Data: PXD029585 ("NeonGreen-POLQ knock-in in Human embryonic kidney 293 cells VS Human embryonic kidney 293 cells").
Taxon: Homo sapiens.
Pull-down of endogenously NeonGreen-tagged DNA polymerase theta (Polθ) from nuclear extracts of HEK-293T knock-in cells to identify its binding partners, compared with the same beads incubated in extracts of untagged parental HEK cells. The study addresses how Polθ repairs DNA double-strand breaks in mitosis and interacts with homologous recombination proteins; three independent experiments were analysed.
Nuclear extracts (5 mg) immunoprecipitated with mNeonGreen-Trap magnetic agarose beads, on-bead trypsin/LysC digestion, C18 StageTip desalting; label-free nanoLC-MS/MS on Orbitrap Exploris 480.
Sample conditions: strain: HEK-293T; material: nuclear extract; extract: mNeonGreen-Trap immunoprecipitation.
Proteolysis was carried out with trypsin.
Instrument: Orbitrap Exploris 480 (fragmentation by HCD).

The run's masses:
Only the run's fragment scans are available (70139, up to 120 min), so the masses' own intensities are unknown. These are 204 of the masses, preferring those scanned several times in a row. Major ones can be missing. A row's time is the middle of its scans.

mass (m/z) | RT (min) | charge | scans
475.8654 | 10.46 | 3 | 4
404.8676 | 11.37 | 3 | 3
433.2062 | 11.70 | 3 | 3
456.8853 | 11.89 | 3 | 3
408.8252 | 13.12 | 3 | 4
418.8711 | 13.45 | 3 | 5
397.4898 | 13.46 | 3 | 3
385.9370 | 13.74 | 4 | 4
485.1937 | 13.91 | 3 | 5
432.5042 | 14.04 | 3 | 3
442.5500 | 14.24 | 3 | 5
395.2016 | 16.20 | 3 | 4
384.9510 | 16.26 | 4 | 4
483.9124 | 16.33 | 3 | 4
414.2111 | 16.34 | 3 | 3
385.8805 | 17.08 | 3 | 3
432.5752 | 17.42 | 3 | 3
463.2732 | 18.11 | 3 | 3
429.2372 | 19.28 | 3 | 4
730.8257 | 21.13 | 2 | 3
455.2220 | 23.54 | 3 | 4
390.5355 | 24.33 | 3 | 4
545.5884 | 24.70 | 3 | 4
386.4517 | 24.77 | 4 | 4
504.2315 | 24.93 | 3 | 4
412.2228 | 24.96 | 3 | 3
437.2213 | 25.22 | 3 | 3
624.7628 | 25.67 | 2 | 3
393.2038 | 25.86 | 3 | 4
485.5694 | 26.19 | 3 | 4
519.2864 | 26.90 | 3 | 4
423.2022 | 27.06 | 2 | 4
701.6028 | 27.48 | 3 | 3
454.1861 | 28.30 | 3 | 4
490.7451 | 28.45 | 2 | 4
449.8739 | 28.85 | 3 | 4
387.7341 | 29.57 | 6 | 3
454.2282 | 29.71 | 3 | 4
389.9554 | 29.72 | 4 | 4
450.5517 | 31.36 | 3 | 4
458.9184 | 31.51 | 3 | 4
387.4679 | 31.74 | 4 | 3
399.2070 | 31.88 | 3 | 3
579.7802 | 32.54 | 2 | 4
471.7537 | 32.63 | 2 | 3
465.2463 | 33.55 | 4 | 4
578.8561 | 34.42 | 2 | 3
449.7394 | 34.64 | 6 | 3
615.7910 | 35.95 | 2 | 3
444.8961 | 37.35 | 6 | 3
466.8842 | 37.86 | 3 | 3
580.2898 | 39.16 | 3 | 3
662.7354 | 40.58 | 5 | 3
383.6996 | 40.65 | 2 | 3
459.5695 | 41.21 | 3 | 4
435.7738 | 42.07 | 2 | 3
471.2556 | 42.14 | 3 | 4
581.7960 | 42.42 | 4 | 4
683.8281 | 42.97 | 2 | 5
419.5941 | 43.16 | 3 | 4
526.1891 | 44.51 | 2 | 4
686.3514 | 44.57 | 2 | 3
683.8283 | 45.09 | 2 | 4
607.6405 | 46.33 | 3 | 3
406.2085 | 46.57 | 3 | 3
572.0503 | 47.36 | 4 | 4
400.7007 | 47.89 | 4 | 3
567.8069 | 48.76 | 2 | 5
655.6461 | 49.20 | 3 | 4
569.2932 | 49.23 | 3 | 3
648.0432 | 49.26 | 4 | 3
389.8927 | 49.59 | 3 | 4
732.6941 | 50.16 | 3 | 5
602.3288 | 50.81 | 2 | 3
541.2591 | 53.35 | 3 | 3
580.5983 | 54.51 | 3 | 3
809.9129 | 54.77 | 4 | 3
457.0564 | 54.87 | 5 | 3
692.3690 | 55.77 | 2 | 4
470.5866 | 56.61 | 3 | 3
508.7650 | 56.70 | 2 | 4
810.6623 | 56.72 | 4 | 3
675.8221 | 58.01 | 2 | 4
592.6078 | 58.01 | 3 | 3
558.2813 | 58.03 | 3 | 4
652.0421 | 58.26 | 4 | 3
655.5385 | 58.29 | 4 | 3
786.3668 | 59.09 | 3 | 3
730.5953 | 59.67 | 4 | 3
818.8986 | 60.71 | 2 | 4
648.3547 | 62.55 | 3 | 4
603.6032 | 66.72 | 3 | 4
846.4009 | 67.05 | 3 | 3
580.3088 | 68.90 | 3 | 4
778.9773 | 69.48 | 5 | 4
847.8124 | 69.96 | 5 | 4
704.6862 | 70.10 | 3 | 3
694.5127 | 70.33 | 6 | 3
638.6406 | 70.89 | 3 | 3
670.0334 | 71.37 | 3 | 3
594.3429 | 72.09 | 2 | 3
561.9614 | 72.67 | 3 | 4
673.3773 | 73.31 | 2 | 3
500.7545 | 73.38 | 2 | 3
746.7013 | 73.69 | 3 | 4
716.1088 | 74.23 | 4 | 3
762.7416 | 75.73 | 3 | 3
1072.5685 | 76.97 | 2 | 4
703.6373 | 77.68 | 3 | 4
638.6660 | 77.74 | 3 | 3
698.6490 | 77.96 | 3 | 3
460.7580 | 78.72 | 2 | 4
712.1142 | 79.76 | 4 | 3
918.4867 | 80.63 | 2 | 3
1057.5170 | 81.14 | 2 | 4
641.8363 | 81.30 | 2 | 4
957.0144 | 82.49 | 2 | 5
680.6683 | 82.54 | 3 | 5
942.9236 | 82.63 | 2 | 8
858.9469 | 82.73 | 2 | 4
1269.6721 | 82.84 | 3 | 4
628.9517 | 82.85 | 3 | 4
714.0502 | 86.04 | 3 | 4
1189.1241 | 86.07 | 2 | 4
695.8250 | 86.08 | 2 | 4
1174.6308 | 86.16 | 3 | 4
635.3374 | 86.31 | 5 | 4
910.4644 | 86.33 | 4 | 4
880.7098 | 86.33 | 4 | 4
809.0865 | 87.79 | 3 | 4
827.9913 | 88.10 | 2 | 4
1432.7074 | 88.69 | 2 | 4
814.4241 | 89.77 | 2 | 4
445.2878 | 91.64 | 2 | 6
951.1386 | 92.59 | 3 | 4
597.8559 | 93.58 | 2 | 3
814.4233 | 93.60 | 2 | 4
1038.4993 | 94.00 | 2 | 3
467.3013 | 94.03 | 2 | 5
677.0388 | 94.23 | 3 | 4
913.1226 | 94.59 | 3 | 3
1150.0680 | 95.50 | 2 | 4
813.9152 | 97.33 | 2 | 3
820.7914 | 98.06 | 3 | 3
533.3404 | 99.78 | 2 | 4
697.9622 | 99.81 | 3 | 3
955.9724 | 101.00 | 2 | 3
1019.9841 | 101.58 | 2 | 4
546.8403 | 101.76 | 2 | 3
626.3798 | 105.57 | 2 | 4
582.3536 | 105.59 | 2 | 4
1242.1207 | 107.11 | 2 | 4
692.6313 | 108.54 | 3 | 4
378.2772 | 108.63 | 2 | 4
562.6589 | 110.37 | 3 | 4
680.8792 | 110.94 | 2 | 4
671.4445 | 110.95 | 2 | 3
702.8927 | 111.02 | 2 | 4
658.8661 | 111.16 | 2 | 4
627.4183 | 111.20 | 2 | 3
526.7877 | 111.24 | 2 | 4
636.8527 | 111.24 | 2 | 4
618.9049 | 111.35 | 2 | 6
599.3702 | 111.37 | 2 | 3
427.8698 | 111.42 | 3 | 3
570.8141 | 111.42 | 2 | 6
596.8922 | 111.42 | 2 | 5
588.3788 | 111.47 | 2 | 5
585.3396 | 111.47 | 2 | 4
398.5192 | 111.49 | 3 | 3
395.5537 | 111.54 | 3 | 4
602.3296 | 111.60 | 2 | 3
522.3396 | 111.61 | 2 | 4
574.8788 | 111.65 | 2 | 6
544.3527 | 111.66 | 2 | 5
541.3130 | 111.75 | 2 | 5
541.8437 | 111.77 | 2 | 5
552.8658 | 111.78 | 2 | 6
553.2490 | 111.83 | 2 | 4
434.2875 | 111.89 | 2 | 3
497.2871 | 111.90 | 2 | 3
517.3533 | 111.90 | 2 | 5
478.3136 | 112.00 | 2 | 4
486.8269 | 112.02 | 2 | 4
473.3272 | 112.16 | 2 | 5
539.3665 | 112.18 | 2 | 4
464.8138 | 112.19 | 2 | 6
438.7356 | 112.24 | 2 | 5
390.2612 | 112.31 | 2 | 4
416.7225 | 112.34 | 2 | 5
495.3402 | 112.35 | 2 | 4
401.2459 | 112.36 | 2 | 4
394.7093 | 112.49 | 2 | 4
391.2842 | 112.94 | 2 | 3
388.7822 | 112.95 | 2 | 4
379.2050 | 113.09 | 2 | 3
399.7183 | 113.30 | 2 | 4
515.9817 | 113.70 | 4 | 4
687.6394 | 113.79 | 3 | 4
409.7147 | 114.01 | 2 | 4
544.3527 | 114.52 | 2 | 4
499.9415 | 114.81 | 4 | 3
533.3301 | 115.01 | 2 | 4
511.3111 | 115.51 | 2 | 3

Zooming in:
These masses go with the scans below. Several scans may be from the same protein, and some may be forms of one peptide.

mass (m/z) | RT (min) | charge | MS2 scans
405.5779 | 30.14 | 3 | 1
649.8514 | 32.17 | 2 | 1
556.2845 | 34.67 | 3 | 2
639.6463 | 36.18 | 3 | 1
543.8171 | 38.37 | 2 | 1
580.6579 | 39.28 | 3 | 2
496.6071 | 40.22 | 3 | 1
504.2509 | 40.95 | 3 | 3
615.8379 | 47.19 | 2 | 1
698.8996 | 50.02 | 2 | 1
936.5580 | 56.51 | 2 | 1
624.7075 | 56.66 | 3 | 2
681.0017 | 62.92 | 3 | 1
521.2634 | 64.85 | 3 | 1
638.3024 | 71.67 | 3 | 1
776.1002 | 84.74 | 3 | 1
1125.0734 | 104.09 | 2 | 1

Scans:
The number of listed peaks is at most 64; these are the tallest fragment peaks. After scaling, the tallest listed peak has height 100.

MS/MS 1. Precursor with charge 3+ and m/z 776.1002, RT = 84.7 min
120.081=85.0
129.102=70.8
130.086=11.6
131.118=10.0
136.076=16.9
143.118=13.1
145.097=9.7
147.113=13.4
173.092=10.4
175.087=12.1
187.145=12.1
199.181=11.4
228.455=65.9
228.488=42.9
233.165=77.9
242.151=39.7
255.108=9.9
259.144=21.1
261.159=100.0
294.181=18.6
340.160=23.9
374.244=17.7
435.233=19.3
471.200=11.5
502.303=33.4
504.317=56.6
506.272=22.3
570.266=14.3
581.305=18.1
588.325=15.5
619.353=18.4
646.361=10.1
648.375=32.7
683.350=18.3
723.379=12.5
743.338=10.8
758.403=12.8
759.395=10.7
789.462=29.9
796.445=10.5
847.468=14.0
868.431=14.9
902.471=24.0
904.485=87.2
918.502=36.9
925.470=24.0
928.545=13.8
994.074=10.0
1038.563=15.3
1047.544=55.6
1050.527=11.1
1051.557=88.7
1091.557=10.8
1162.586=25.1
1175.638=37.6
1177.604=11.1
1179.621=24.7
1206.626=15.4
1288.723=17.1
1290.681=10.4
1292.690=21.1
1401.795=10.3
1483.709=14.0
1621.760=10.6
Candidate sequences: {"TTHMVLLEIIKEEGLLAPYR": 0.99}
Fragment annotation:
1047.544 → y(9)
1175.638 → y(10)
918.502 → y(8)
789.462 → y(7)
925.470 → b(8)
340.160 → b(3)
506.272 → y(4)
435.233 → y(3)
619.353 → y(5)
683.350 → b(6)
1288.723 → y(11)
136.076 → Imm-Y
588.325 → y(10)^2
1038.563 → b(9)
570.266 → b(5)
928.545 → y(16)^2
471.200 → b(4)
796.445 → b(7)
1401.795 → y(12)
994.074 → y(17)^2

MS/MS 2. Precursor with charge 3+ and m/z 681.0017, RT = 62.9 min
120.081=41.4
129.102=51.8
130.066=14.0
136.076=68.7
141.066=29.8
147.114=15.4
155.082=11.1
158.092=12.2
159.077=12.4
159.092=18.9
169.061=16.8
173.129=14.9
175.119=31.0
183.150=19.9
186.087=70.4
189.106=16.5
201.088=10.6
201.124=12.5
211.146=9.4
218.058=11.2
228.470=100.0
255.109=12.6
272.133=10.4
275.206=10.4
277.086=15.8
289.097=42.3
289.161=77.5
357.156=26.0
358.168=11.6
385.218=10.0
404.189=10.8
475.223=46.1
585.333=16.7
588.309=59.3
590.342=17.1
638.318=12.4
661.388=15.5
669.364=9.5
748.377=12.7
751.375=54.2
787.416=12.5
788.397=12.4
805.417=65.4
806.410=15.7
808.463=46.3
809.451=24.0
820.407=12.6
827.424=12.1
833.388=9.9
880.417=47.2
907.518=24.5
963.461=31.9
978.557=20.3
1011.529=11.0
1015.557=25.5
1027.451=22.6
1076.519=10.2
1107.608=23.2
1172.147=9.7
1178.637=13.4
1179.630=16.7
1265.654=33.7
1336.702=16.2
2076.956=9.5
Candidate sequences: {"ANCIDSTASAEAVFASEVKK": 0.99}
Fragment annotation:
186.087 → b(2)
129.102 → y(1)-H2O
808.463 → y(7)
289.097 → b(3)
120.081 → Imm-F
1265.654 → y(12)
907.518 → y(8)
1107.608 → y(10)
978.557 → y(9)
590.342 → y(5)
169.061 → b(2)-NH3
1179.630 → y(11) iso1
1336.702 → y(13)
661.388 → y(6)
147.114 → y(1)
1178.637 → y(11)
820.407 → y(16)^2
158.092 → a(2)
275.206 → y(2)

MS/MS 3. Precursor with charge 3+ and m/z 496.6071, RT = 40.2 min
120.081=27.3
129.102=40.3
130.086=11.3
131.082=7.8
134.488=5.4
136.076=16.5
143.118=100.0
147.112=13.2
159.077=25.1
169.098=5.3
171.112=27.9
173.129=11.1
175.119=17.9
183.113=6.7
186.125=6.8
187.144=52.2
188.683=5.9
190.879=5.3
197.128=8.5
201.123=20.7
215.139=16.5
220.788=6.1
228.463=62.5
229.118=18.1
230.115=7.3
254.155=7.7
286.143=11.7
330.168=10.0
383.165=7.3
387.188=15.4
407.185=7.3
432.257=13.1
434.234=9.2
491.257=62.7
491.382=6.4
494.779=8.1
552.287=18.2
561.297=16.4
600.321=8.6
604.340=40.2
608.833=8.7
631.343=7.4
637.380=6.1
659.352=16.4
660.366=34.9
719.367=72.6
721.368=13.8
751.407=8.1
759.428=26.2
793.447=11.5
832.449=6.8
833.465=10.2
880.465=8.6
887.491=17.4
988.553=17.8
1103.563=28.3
Candidate sequences: {"AVTLDTQVVEREK": 0.99}
Fragment annotation:
143.118 → a(2)
129.102 → y(1)-H2O
660.366 → y(5)
1103.563 → y(9)
171.112 → b(2)
759.428 → y(6)
552.287 → y(9)^2
887.491 → y(7)
561.297 → y(4)
659.352 → y(11)^2
147.112 → y(1)
432.257 → y(3)
130.086 → y(1)-NH3
330.168 → internal-TLD
608.833 → y(10)^2
600.321 → y(10)-NH3^2
494.779 → y(8)^2
Likely interfering peptide: TGIDLGTTGR, 2+, precursor 495.76. Ions: b(2) 159.077, y(1) 175.119, b(4) 387.188, y(4) 434.234, y(5) 491.257, y(6) 604.340, y(7) 719.367, y(8) 832.449

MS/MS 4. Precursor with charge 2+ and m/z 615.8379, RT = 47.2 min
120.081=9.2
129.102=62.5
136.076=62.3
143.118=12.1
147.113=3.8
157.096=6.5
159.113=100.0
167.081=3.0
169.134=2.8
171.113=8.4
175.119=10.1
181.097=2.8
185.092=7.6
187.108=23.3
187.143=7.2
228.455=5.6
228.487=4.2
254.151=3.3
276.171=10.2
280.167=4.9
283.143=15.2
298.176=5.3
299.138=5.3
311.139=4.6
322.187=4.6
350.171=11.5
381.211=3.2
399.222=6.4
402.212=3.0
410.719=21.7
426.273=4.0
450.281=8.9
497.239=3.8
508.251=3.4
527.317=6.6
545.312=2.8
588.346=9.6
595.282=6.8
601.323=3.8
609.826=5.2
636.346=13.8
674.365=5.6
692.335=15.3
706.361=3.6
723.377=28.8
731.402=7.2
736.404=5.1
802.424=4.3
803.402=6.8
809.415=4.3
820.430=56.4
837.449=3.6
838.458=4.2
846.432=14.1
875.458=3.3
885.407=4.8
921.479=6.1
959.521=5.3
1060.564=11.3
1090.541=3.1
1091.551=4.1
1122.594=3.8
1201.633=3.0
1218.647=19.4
Against scan 3, the neutral mass is about 257.14 Da lighter. Recurring here: scan 3's b(2). Moved by the same mass: scan 3's y(3) to 175.119 (y(1) here), y(9) to 846.432 (y(7) here).
Candidate sequences: {"AVTLDTQVVER": 0.90}
Fragment annotation:
846.432 → y(7)
143.118 → a(2)
1060.564 → y(9)
175.119 → y(1)
171.113 → b(2)
731.402 → y(6)
959.521 → y(8)
601.323 → b(6)
254.151 → b(3)-H2O
Likely interfering peptide: SVYFKPSLTPSGEFRK, 3+, precursor 615.00. Ions: y(1) 147.113, b(2) 187.108, b(3) 350.171, y(3) 450.281, b(4) 497.239, y(5) 636.346, y(6) 723.377, b(7) 809.415, y(7) 820.430, y(8) 921.479, y(11) 1218.647

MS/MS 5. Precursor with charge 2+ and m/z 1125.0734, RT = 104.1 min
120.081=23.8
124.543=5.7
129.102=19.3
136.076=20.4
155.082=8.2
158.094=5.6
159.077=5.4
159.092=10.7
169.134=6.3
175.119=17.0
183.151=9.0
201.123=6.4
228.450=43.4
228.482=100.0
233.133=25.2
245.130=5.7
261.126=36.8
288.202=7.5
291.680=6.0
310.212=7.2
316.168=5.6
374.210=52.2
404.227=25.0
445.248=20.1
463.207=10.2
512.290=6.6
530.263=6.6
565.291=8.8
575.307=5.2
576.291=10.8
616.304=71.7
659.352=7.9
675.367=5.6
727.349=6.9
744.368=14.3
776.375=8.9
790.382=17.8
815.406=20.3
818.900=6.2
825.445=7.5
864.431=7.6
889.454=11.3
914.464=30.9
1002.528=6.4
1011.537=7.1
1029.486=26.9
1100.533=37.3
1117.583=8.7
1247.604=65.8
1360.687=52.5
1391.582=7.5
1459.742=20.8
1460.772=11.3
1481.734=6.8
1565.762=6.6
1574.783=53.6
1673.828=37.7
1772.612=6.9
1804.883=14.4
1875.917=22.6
Candidate sequences: {"M(ox)LIAMVDVIFADVAQPDQTR": 0.99}
Fragment annotation:
616.304 → y(5)
1247.604 → y(11)
1574.783 → y(14)
1360.687 → y(12)
374.210 → b(3)
1673.828 → y(15)
1100.533 → y(10)
261.126 → b(2)
914.464 → y(8)
1029.486 → y(9)
233.133 → a(2)
404.227 → y(3)
120.081 → Imm-F
1875.917 → y(17)
1459.742 → y(13)
815.406 → y(7)
445.248 → b(4)
790.382 → b(7)
175.119 → y(1)
1804.883 → y(16)
744.368 → y(6)
889.454 → b(8)
576.291 → b(5)
310.212 → b(3)-CH4SO
727.349 → y(6)-NH3
512.290 → b(5)-CH4SO
1002.528 → b(9)
316.168 → internal-IAM
675.367 → b(6)
158.094 → y(1)-NH3

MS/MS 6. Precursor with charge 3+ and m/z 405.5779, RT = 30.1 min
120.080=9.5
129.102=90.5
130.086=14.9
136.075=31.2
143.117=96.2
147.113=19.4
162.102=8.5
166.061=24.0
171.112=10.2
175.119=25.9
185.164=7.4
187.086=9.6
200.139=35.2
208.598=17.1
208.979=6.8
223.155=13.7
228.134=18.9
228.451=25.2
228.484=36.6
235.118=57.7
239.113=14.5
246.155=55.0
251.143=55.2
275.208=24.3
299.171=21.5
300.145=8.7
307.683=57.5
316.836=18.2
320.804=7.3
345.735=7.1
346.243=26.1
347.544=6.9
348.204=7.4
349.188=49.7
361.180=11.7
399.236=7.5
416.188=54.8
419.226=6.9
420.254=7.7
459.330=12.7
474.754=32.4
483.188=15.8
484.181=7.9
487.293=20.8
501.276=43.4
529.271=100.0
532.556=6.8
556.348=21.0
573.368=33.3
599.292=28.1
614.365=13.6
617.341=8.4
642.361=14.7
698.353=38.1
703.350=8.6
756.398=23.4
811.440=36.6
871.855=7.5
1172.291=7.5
Candidate sequences: {"SGRDLINLAKK": 0.99}
Fragment annotation:
529.271 → b(5)
129.102 → y(1)-H2O
416.188 → b(4)
501.276 → a(5)
573.368 → y(5)
346.243 → y(3)
275.208 → y(2)
756.398 → b(7)
299.171 → internal-NLA
556.348 → y(5)-NH3
147.113 → y(1)
208.598 → b(4)^2
130.086 → y(1)-NH3
642.361 → b(6)
614.365 → a(6)
459.330 → y(4)
Likely interfering peptide: GIPHLVTHDAR, 3+, precursor 405.89. Ions: b(2) 171.112, y(1) 175.119, y(2) 246.155, y(3) 361.180, y(5) 599.292, y(6) 698.353, y(7) 811.440

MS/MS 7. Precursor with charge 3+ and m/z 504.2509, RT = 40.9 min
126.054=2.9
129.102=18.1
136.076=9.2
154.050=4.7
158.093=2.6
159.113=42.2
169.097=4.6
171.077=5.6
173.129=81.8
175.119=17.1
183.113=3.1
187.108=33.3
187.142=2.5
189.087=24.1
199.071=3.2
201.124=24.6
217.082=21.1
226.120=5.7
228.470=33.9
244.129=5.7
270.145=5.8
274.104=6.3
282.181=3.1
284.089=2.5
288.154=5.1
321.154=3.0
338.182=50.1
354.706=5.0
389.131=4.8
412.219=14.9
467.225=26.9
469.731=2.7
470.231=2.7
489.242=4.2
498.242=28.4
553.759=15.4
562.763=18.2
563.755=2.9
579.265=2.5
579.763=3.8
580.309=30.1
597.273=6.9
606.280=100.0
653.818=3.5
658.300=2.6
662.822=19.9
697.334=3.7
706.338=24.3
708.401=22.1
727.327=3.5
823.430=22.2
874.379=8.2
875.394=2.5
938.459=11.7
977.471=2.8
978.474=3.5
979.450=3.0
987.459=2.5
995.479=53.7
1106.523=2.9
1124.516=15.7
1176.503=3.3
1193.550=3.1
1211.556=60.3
Candidate sequences: {"VSISEGDDKIEYR": 0.99}
Fragment annotation:
606.280 → y(10)^2
173.129 → internal-SI-CO
1211.556 → y(10)
995.479 → y(8)
338.182 → y(2)
159.113 → a(2)
187.108 → b(2)
580.309 → y(4)
498.242 → y(8)^2
467.225 → y(3)
201.124 → internal-SI
706.338 → y(12)^2
189.087 → internal-SE-CO
823.430 → y(6)
708.401 → y(5)
217.082 → internal-SE
662.822 → y(11)^2
562.763 → y(9)^2
175.119 → y(1)
1124.516 → y(9)
553.759 → y(9)-H2O^2
412.219 → y(6)^2
938.459 → y(7)
136.076 → Imm-Y
597.273 → y(10)-H2O^2
274.104 → internal-SEG
270.145 → internal-SIS-H2O
244.129 → internal-DK
288.154 → internal-SIS
354.706 → y(5)^2
389.131 → internal-SEGD
169.097 → b(2)-H2O
489.242 → y(8)-H2O^2
697.334 → y(12)-H2O^2
653.818 → y(11)-H2O^2
199.071 → internal-SE-H2O
1193.550 → y(10)-H2O
282.181 → b(3)-H2O
183.113 → internal-SI-H2O
321.154 → y(2)-NH3
1106.523 → y(9)-H2O
977.471 → y(8)-H2O
470.231 → y(7)^2 iso1
469.731 → y(7)^2
158.093 → y(1)-NH3

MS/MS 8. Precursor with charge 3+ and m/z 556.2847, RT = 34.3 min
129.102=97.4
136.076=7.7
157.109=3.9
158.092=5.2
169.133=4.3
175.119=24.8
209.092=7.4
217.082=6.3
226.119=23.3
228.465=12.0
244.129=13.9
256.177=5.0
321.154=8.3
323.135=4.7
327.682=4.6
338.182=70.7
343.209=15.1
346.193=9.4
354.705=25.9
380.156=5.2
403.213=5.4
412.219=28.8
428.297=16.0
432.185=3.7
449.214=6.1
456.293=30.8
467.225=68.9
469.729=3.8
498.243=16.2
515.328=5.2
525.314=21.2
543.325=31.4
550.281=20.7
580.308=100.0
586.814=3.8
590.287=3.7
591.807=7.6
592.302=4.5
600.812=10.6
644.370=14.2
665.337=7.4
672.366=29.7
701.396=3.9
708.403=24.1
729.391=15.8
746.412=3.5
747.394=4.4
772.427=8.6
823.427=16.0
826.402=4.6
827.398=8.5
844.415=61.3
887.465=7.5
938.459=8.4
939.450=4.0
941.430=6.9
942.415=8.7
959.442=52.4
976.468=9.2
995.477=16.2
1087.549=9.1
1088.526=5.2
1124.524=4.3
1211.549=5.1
Against scan 7, this peptide measures about 156.10 Da heavier. Shared peaks include scan 7's y(6), y(6)^2, y(7), y(7)^2, y(8), y(8)^2, y(9) and y(10). Shifted by that mass: scan 7's b(2) to 343.209 (b(3) here).
Candidate sequences: {"RVSISEGDDKIEYR": 0.99}
Fragment annotation:
580.308 → y(4)
338.182 → y(2)
467.225 → y(3)
844.415 → b(8)
959.442 → b(9)
543.325 → b(5)
456.293 → b(4)
672.366 → b(6)
412.219 → y(6)^2
354.705 → y(5)^2
175.119 → y(1)
708.403 → y(5)
525.314 → b(5)-H2O
550.281 → precursor-H2O^3
498.243 → y(8)^2
995.477 → y(8)
428.297 → a(4)
823.427 → y(6)
729.391 → b(7)
343.209 → b(3)
644.370 → a(6)
244.129 → internal-DK
600.812 → b(11)^2
346.193 → y(5)-NH3^2
942.415 → b(9)-NH3
938.459 → y(7)
321.154 → y(2)-NH3
136.076 → Imm-Y
591.807 → b(11)-H2O^2
665.337 → b(12)^2
941.430 → b(9)-H2O
217.082 → internal-SE
449.214 → y(3)-H2O
403.213 → y(6)-H2O^2
158.092 → y(1)-NH3
515.328 → a(5)
1211.549 → y(10)
256.177 → b(2)
327.682 → b(6)-H2O^2
826.402 → b(8)-H2O
592.302 → b(11)-NH3^2
1124.524 → y(9)
701.396 → a(7)
157.109 → y(1)-H2O
469.729 → y(7)^2

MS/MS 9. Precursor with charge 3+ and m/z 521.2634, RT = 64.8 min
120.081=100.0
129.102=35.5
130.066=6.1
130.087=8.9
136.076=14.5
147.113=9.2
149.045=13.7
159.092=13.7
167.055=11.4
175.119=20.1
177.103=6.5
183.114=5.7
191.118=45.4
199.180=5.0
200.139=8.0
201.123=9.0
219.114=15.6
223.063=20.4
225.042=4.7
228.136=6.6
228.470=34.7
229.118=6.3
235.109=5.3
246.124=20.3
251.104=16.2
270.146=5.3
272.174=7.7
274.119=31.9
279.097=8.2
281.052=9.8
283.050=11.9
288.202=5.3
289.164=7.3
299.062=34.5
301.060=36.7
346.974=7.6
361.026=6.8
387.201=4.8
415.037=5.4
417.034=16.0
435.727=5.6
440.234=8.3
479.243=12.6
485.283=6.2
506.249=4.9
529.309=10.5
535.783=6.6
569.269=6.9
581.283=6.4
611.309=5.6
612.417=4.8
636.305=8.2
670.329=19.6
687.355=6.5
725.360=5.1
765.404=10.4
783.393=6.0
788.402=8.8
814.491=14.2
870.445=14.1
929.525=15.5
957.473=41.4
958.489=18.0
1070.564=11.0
Candidate sequences: {"AFSWISSLTEHQR": 0.99}
Fragment annotation:
120.081 → Imm-F
191.118 → a(2)
957.473 → y(8)
175.119 → y(1)
670.329 → y(5)
219.114 → b(2)
870.445 → y(7)
159.092 → Imm-W
479.243 → y(8)^2
1070.564 → y(9)
765.404 → y(6)-H2O
440.234 → y(3)
535.783 → y(9)^2
435.727 → y(7)^2
387.201 → internal-SWI

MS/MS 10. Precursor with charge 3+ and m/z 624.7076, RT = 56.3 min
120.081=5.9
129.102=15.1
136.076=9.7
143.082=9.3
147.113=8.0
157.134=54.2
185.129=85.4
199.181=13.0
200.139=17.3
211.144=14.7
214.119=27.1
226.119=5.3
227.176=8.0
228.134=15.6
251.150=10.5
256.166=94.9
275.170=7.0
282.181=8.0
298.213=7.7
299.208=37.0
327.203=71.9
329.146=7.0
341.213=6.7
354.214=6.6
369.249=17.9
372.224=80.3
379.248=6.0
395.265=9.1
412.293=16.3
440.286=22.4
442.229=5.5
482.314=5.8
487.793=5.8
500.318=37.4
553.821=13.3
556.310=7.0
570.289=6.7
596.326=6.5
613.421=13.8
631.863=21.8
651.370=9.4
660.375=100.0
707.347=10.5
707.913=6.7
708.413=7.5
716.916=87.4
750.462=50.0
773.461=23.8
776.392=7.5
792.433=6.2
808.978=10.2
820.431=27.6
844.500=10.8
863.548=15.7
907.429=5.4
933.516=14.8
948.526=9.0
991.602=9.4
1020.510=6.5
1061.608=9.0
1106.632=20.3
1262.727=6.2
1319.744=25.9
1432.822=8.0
Candidate sequences: {"LAAAILGGVDQIHIKPGAK": 0.99}
Fragment annotation:
660.375 → y(13)^2
256.166 → b(3)
716.916 → y(14)^2
185.129 → b(2)
372.224 → y(4)
327.203 → b(4)
157.134 → a(2)
750.462 → y(7)
500.318 → y(5)
299.208 → a(4)
214.119 → internal-AAA
1319.744 → y(13)
773.461 → y(15)^2
440.286 → b(5)
631.863 → y(12)^2
1106.632 → y(10)
369.249 → internal-AAIL
200.139 → y(2)-H2O
412.293 → a(5)
863.548 → y(8)
228.134 → internal-LGG
129.102 → y(1)-H2O
553.821 → y(10)^2
199.181 → internal-IL-CO
844.500 → y(17)^2
251.150 → internal-IH
808.978 → y(16)^2
991.602 → y(9)
651.370 → y(13)-H2O^2
143.082 → internal-AA
147.113 → y(1)
227.176 → internal-IL
1432.822 → y(14)
298.213 → internal-AIL
708.413 → y(14)-H2O^2 iso1
275.170 → y(3)
329.146 → internal-GGVD
707.913 → y(14)-H2O^2
354.214 → y(4)-H2O
1262.727 → y(12)
379.248 → internal-HIK
487.793 → y(9)-NH3^2
226.119 → internal-PGA

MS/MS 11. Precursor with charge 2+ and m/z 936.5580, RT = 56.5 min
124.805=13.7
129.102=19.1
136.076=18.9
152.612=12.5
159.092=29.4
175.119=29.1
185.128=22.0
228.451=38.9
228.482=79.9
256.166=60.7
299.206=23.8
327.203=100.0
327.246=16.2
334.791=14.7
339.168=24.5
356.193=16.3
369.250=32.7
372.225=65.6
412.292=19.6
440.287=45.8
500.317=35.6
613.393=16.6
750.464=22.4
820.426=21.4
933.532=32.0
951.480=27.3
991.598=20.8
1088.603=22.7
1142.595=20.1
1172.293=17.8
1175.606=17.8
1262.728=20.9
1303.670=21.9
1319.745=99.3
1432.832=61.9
Same neutral mass as scan 10, in a different charge state and at about the same time. The peaks in common include scan 10's b(5), y(4), y(5), y(7), y(9), y(12), y(13) and y(14).
Candidate sequences: {"LAAAILGGVDQIHIKPGAK": 0.99}
Fragment annotation:
327.203 → b(4)
1319.745 → y(13)
372.225 → y(4)
1432.832 → y(14)
256.166 → b(3)
440.287 → b(5)
500.317 → y(5)
369.250 → internal-AAIL
299.206 → a(4)
750.464 → y(7)
185.128 → b(2)
1262.728 → y(12)
991.598 → y(9)
412.292 → a(5)
129.102 → y(1)-H2O

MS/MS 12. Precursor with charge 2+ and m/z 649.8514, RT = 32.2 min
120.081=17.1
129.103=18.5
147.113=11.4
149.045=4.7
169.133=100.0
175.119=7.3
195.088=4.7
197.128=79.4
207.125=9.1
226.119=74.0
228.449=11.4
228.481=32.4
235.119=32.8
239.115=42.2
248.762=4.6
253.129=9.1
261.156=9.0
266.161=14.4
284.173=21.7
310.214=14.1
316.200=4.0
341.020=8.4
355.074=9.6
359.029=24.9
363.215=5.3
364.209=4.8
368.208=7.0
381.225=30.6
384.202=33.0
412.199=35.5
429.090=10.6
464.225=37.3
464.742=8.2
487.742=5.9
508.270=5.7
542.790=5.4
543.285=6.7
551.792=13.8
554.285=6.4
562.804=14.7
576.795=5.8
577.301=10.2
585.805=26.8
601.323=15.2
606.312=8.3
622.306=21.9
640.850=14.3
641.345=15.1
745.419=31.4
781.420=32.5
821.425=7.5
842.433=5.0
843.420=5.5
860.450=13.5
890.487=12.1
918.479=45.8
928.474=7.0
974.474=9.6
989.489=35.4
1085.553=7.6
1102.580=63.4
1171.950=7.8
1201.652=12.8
Candidate sequences: {"PVIEDARHPHK": 0.99}
Fragment annotation:
169.133 → a(2)
197.128 → b(2)
1102.580 → y(9)
918.479 → b(8)
989.489 → y(8)
235.119 → internal-HP
781.420 → b(7)
745.419 → y(6)
381.225 → y(3)
284.173 → y(2)
129.103 → y(1)-H2O
601.323 → y(10)^2
641.345 → precursor-NH3^2
266.161 → y(2)-H2O
640.850 → precursor-H2O^2
310.214 → b(3)
551.792 → y(9)^2
860.450 → y(7)
1201.652 → y(10)
890.487 → a(8)
147.113 → y(1)
207.125 → internal-HP-CO
1085.553 → y(9)-NH3
543.285 → y(9)-NH3^2
554.285 → b(5)
576.795 → b(10)^2
508.270 → b(9)^2
843.420 → y(7)-NH3
542.790 → y(9)-H2O^2
363.215 → y(3)-H2O
842.433 → y(7)-H2O

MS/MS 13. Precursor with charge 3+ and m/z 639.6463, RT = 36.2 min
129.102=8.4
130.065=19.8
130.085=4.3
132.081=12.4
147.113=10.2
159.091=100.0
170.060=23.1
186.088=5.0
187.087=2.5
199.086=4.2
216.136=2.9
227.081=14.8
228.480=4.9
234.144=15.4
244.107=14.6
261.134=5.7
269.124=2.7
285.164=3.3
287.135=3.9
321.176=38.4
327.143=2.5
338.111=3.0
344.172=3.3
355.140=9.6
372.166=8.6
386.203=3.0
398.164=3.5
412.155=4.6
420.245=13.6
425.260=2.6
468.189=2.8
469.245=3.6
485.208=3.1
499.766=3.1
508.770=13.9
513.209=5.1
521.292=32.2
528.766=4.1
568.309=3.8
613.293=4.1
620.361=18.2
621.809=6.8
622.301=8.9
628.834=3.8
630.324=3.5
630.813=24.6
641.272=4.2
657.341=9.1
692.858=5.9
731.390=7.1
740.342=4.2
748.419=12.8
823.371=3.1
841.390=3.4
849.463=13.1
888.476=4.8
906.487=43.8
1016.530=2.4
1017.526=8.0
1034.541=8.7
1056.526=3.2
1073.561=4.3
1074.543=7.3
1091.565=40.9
Candidate sequences: no peptide assigned

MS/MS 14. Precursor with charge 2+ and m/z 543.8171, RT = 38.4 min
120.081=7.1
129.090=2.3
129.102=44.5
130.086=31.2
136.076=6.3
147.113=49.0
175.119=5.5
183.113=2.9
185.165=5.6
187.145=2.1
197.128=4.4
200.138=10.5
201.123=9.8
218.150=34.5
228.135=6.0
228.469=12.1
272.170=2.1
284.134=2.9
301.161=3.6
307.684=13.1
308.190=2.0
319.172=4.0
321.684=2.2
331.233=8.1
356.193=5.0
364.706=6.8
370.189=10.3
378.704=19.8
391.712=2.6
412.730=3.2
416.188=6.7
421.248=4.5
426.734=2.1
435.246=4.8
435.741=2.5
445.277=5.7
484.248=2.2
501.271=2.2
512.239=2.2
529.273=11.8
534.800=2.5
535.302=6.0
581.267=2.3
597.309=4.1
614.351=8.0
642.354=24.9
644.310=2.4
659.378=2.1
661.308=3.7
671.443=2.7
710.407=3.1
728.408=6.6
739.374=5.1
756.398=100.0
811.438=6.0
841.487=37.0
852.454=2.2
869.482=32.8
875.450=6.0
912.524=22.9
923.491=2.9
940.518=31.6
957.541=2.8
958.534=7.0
Relative to scan 6, the neutral mass is about 128.09 Da lighter. Recurring here: that scan's b(4), b(5), b(6), b(7) and y(1). Moved by the same mass: that scan's y(3) to 218.150 (y(2) here), y(4) to 331.233 (y(3) here), y(5) to 445.277 (y(4) here).
Candidate sequences: {"SGRDLINLAK": 0.99}
Fragment annotation:
756.398 → b(7)
147.113 → y(1)
129.102 → y(1)-H2O
841.487 → a(8)
218.150 → y(2)
869.482 → b(8)
940.518 → b(9)
130.086 → y(1)-NH3
642.354 → b(6)
912.524 → a(9)
378.704 → b(7)^2
529.273 → b(5)
200.138 → y(2)-H2O
370.189 → b(7)-NH3^2
201.123 → y(2)-NH3
331.233 → y(3)
416.188 → b(4)
728.408 → a(7)
228.135 → internal-IN
535.302 → precursor-NH3^2
445.277 → y(4)
739.374 → b(7)-NH3
435.246 → b(8)^2
301.161 → b(3)
923.491 → b(9)-NH3
284.134 → b(3)-NH3
671.443 → y(6)
852.454 → b(8)-NH3
321.684 → b(6)^2
426.734 → b(8)-NH3^2

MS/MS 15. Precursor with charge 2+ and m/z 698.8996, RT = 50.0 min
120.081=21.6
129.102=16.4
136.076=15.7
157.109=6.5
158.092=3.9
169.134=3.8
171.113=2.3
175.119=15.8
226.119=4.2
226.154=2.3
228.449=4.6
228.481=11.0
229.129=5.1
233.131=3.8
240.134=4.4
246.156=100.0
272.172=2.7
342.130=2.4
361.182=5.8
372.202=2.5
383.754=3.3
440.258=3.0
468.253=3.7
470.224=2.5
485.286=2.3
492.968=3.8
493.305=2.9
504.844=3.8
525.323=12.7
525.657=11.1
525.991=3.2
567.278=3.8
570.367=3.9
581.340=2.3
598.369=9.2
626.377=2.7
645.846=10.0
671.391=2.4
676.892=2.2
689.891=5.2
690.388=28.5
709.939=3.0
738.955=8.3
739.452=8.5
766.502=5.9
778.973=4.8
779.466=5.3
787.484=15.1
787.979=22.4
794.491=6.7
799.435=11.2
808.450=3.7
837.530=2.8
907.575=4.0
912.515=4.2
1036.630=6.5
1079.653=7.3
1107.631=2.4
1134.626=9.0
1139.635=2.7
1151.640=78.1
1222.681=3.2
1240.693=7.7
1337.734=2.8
Candidate sequences: {"RTNIIPVIEDAR": 0.85, "RTNIIPVLEDAR": 0.15}
Fragment annotation, taking the likeliest candidate:
246.156 → y(2)
1151.640 → b(10)
690.388 → precursor-NH3^2
175.119 → y(1)
799.435 → y(7)
598.369 → b(5)
1134.626 → b(10)-NH3
1240.693 → y(11)
794.491 → b(7)
1036.630 → b(9)
157.109 → y(1)-H2O
361.182 → y(3)
689.891 → precursor-H2O^2
229.129 → y(2)-NH3
912.515 → y(8)
907.575 → b(8)
158.092 → y(1)-NH3
468.253 → b(4)-NH3
1222.681 → b(11)
1139.635 → y(10)
372.202 → b(3)
581.340 → b(5)-NH3
485.286 → b(4)

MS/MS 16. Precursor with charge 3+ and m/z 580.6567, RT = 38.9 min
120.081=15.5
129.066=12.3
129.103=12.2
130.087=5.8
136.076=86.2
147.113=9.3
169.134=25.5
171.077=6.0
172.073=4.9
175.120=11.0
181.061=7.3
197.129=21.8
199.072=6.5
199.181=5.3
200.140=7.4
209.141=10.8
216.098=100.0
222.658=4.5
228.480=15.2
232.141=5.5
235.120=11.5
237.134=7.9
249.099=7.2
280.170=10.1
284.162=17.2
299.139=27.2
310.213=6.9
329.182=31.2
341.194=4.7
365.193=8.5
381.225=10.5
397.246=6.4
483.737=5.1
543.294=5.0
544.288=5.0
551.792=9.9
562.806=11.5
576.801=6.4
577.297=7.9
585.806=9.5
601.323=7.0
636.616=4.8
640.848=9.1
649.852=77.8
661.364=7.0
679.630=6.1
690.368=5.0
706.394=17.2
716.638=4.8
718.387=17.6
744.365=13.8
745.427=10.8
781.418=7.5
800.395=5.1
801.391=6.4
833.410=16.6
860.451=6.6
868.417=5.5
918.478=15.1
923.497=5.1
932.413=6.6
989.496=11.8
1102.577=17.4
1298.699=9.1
Relative to scan 12, this peptide measures about 441.26 Da heavier. Shared peaks include that scan's y(1), y(3), y(6), y(7), y(8), y(9), y(9)^2 and y(10)^2.
Candidate sequences: {"TNIIPVIEDARHPHK": 0.99}
Fragment annotation:
216.098 → b(2)
649.852 → y(11)^2
329.182 → b(3)
1102.577 → y(9)
706.394 → y(12)^2
129.103 → y(1)-H2O
989.496 → y(8)
745.427 → y(6)
381.225 → y(3)
551.792 → y(9)^2
147.113 → y(1)
1298.699 → y(11)
640.848 → y(11)-H2O^2
601.323 → y(10)^2
310.213 → internal-IPV
860.451 → y(7)
199.072 → b(2)-NH3
130.087 → y(1)-NH3

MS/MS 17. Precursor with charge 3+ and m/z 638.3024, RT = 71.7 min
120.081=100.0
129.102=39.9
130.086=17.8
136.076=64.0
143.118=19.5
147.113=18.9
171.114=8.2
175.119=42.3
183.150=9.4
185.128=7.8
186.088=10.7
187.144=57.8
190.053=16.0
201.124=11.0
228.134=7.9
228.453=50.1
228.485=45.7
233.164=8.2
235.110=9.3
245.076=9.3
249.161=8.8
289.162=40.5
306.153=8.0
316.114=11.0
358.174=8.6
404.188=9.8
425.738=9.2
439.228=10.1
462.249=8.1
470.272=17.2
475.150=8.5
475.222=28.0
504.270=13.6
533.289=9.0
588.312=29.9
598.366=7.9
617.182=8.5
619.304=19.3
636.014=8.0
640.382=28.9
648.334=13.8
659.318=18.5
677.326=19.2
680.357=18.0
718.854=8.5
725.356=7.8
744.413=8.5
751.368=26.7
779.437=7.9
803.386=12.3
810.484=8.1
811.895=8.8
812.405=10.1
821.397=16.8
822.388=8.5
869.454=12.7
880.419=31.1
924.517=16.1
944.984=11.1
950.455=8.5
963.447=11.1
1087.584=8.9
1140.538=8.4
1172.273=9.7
Relative to scan 2, the neutral mass is about 128.10 Da lighter. The peaks in common include that scan's b(2) and y(1). Moved by the same mass: scan 2's y(5) to 462.249 (y(4) here), y(6) to 533.289 (y(5) here), y(7) to 680.357 (y(6) here), y(8) to 779.437 (y(7) here).
Candidate sequences: {"ANCIDSTASAEAVFASEVK": 0.90}
Fragment annotation:
120.081 → Imm-F
129.102 → y(1)-H2O
147.113 → y(1)
680.357 → y(6)
130.086 → y(1)-NH3
186.088 → b(2)
425.738 → y(8)^2
533.289 → y(5)
462.249 → y(4)
779.437 → y(7)

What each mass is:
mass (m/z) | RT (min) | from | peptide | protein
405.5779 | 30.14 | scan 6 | SGRDLINLAKK | FBL
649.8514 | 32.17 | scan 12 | PVIEDARHPHK | FBL
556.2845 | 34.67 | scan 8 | RVSISEGDDKIEYR | FBL
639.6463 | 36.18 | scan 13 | no label | -
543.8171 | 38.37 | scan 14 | SGRDLINLAK | FBL
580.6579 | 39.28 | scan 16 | TNIIPVIEDARHPHK | FBL
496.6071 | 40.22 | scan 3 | AVTLDTQVVEREK | SERAC1
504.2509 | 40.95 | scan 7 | VSISEGDDKIEYR | FBL
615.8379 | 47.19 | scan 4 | AVTLDTQVVER | SERAC1
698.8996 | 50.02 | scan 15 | RTNIIPVIEDAR | FBL (or a close relative)
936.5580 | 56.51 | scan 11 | LAAAILGGVDQIHIKPGAK | FBL
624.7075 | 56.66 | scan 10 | LAAAILGGVDQIHIKPGAK | FBL
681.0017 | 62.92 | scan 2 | ANCIDSTASAEAVFASEVKK | FBL
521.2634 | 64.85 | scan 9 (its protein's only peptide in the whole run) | AFSWISSLTEHQR | ZNF391 (rests on one peptide)
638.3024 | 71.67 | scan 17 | ANCIDSTASAEAVFASEVK | FBL
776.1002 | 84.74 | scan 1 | TTHMVLLEIIKEEGLLAPYR | SLC25A17
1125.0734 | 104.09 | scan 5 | M(ox)LIAMVDVIFADVAQPDQTR | FBL

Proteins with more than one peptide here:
- Scans 2, 5, 6, 7, 8, 10, 11, 12, 14, 15, 16 and 17: 11 peptides of rRNA 2'-O-methyltransferase fibrillarin (FBL, P22087). These scans cover residues 122-135, 144-162, 196-222, 225-244 and 266-285 of its 321 residues. 1 of the peptides could also come from a close relative.
- Scans 3 and 4: 2 peptides of Protein SERAC1 (SERAC1, Q96JX3). These scans cover residues 58-70 of its 654 residues.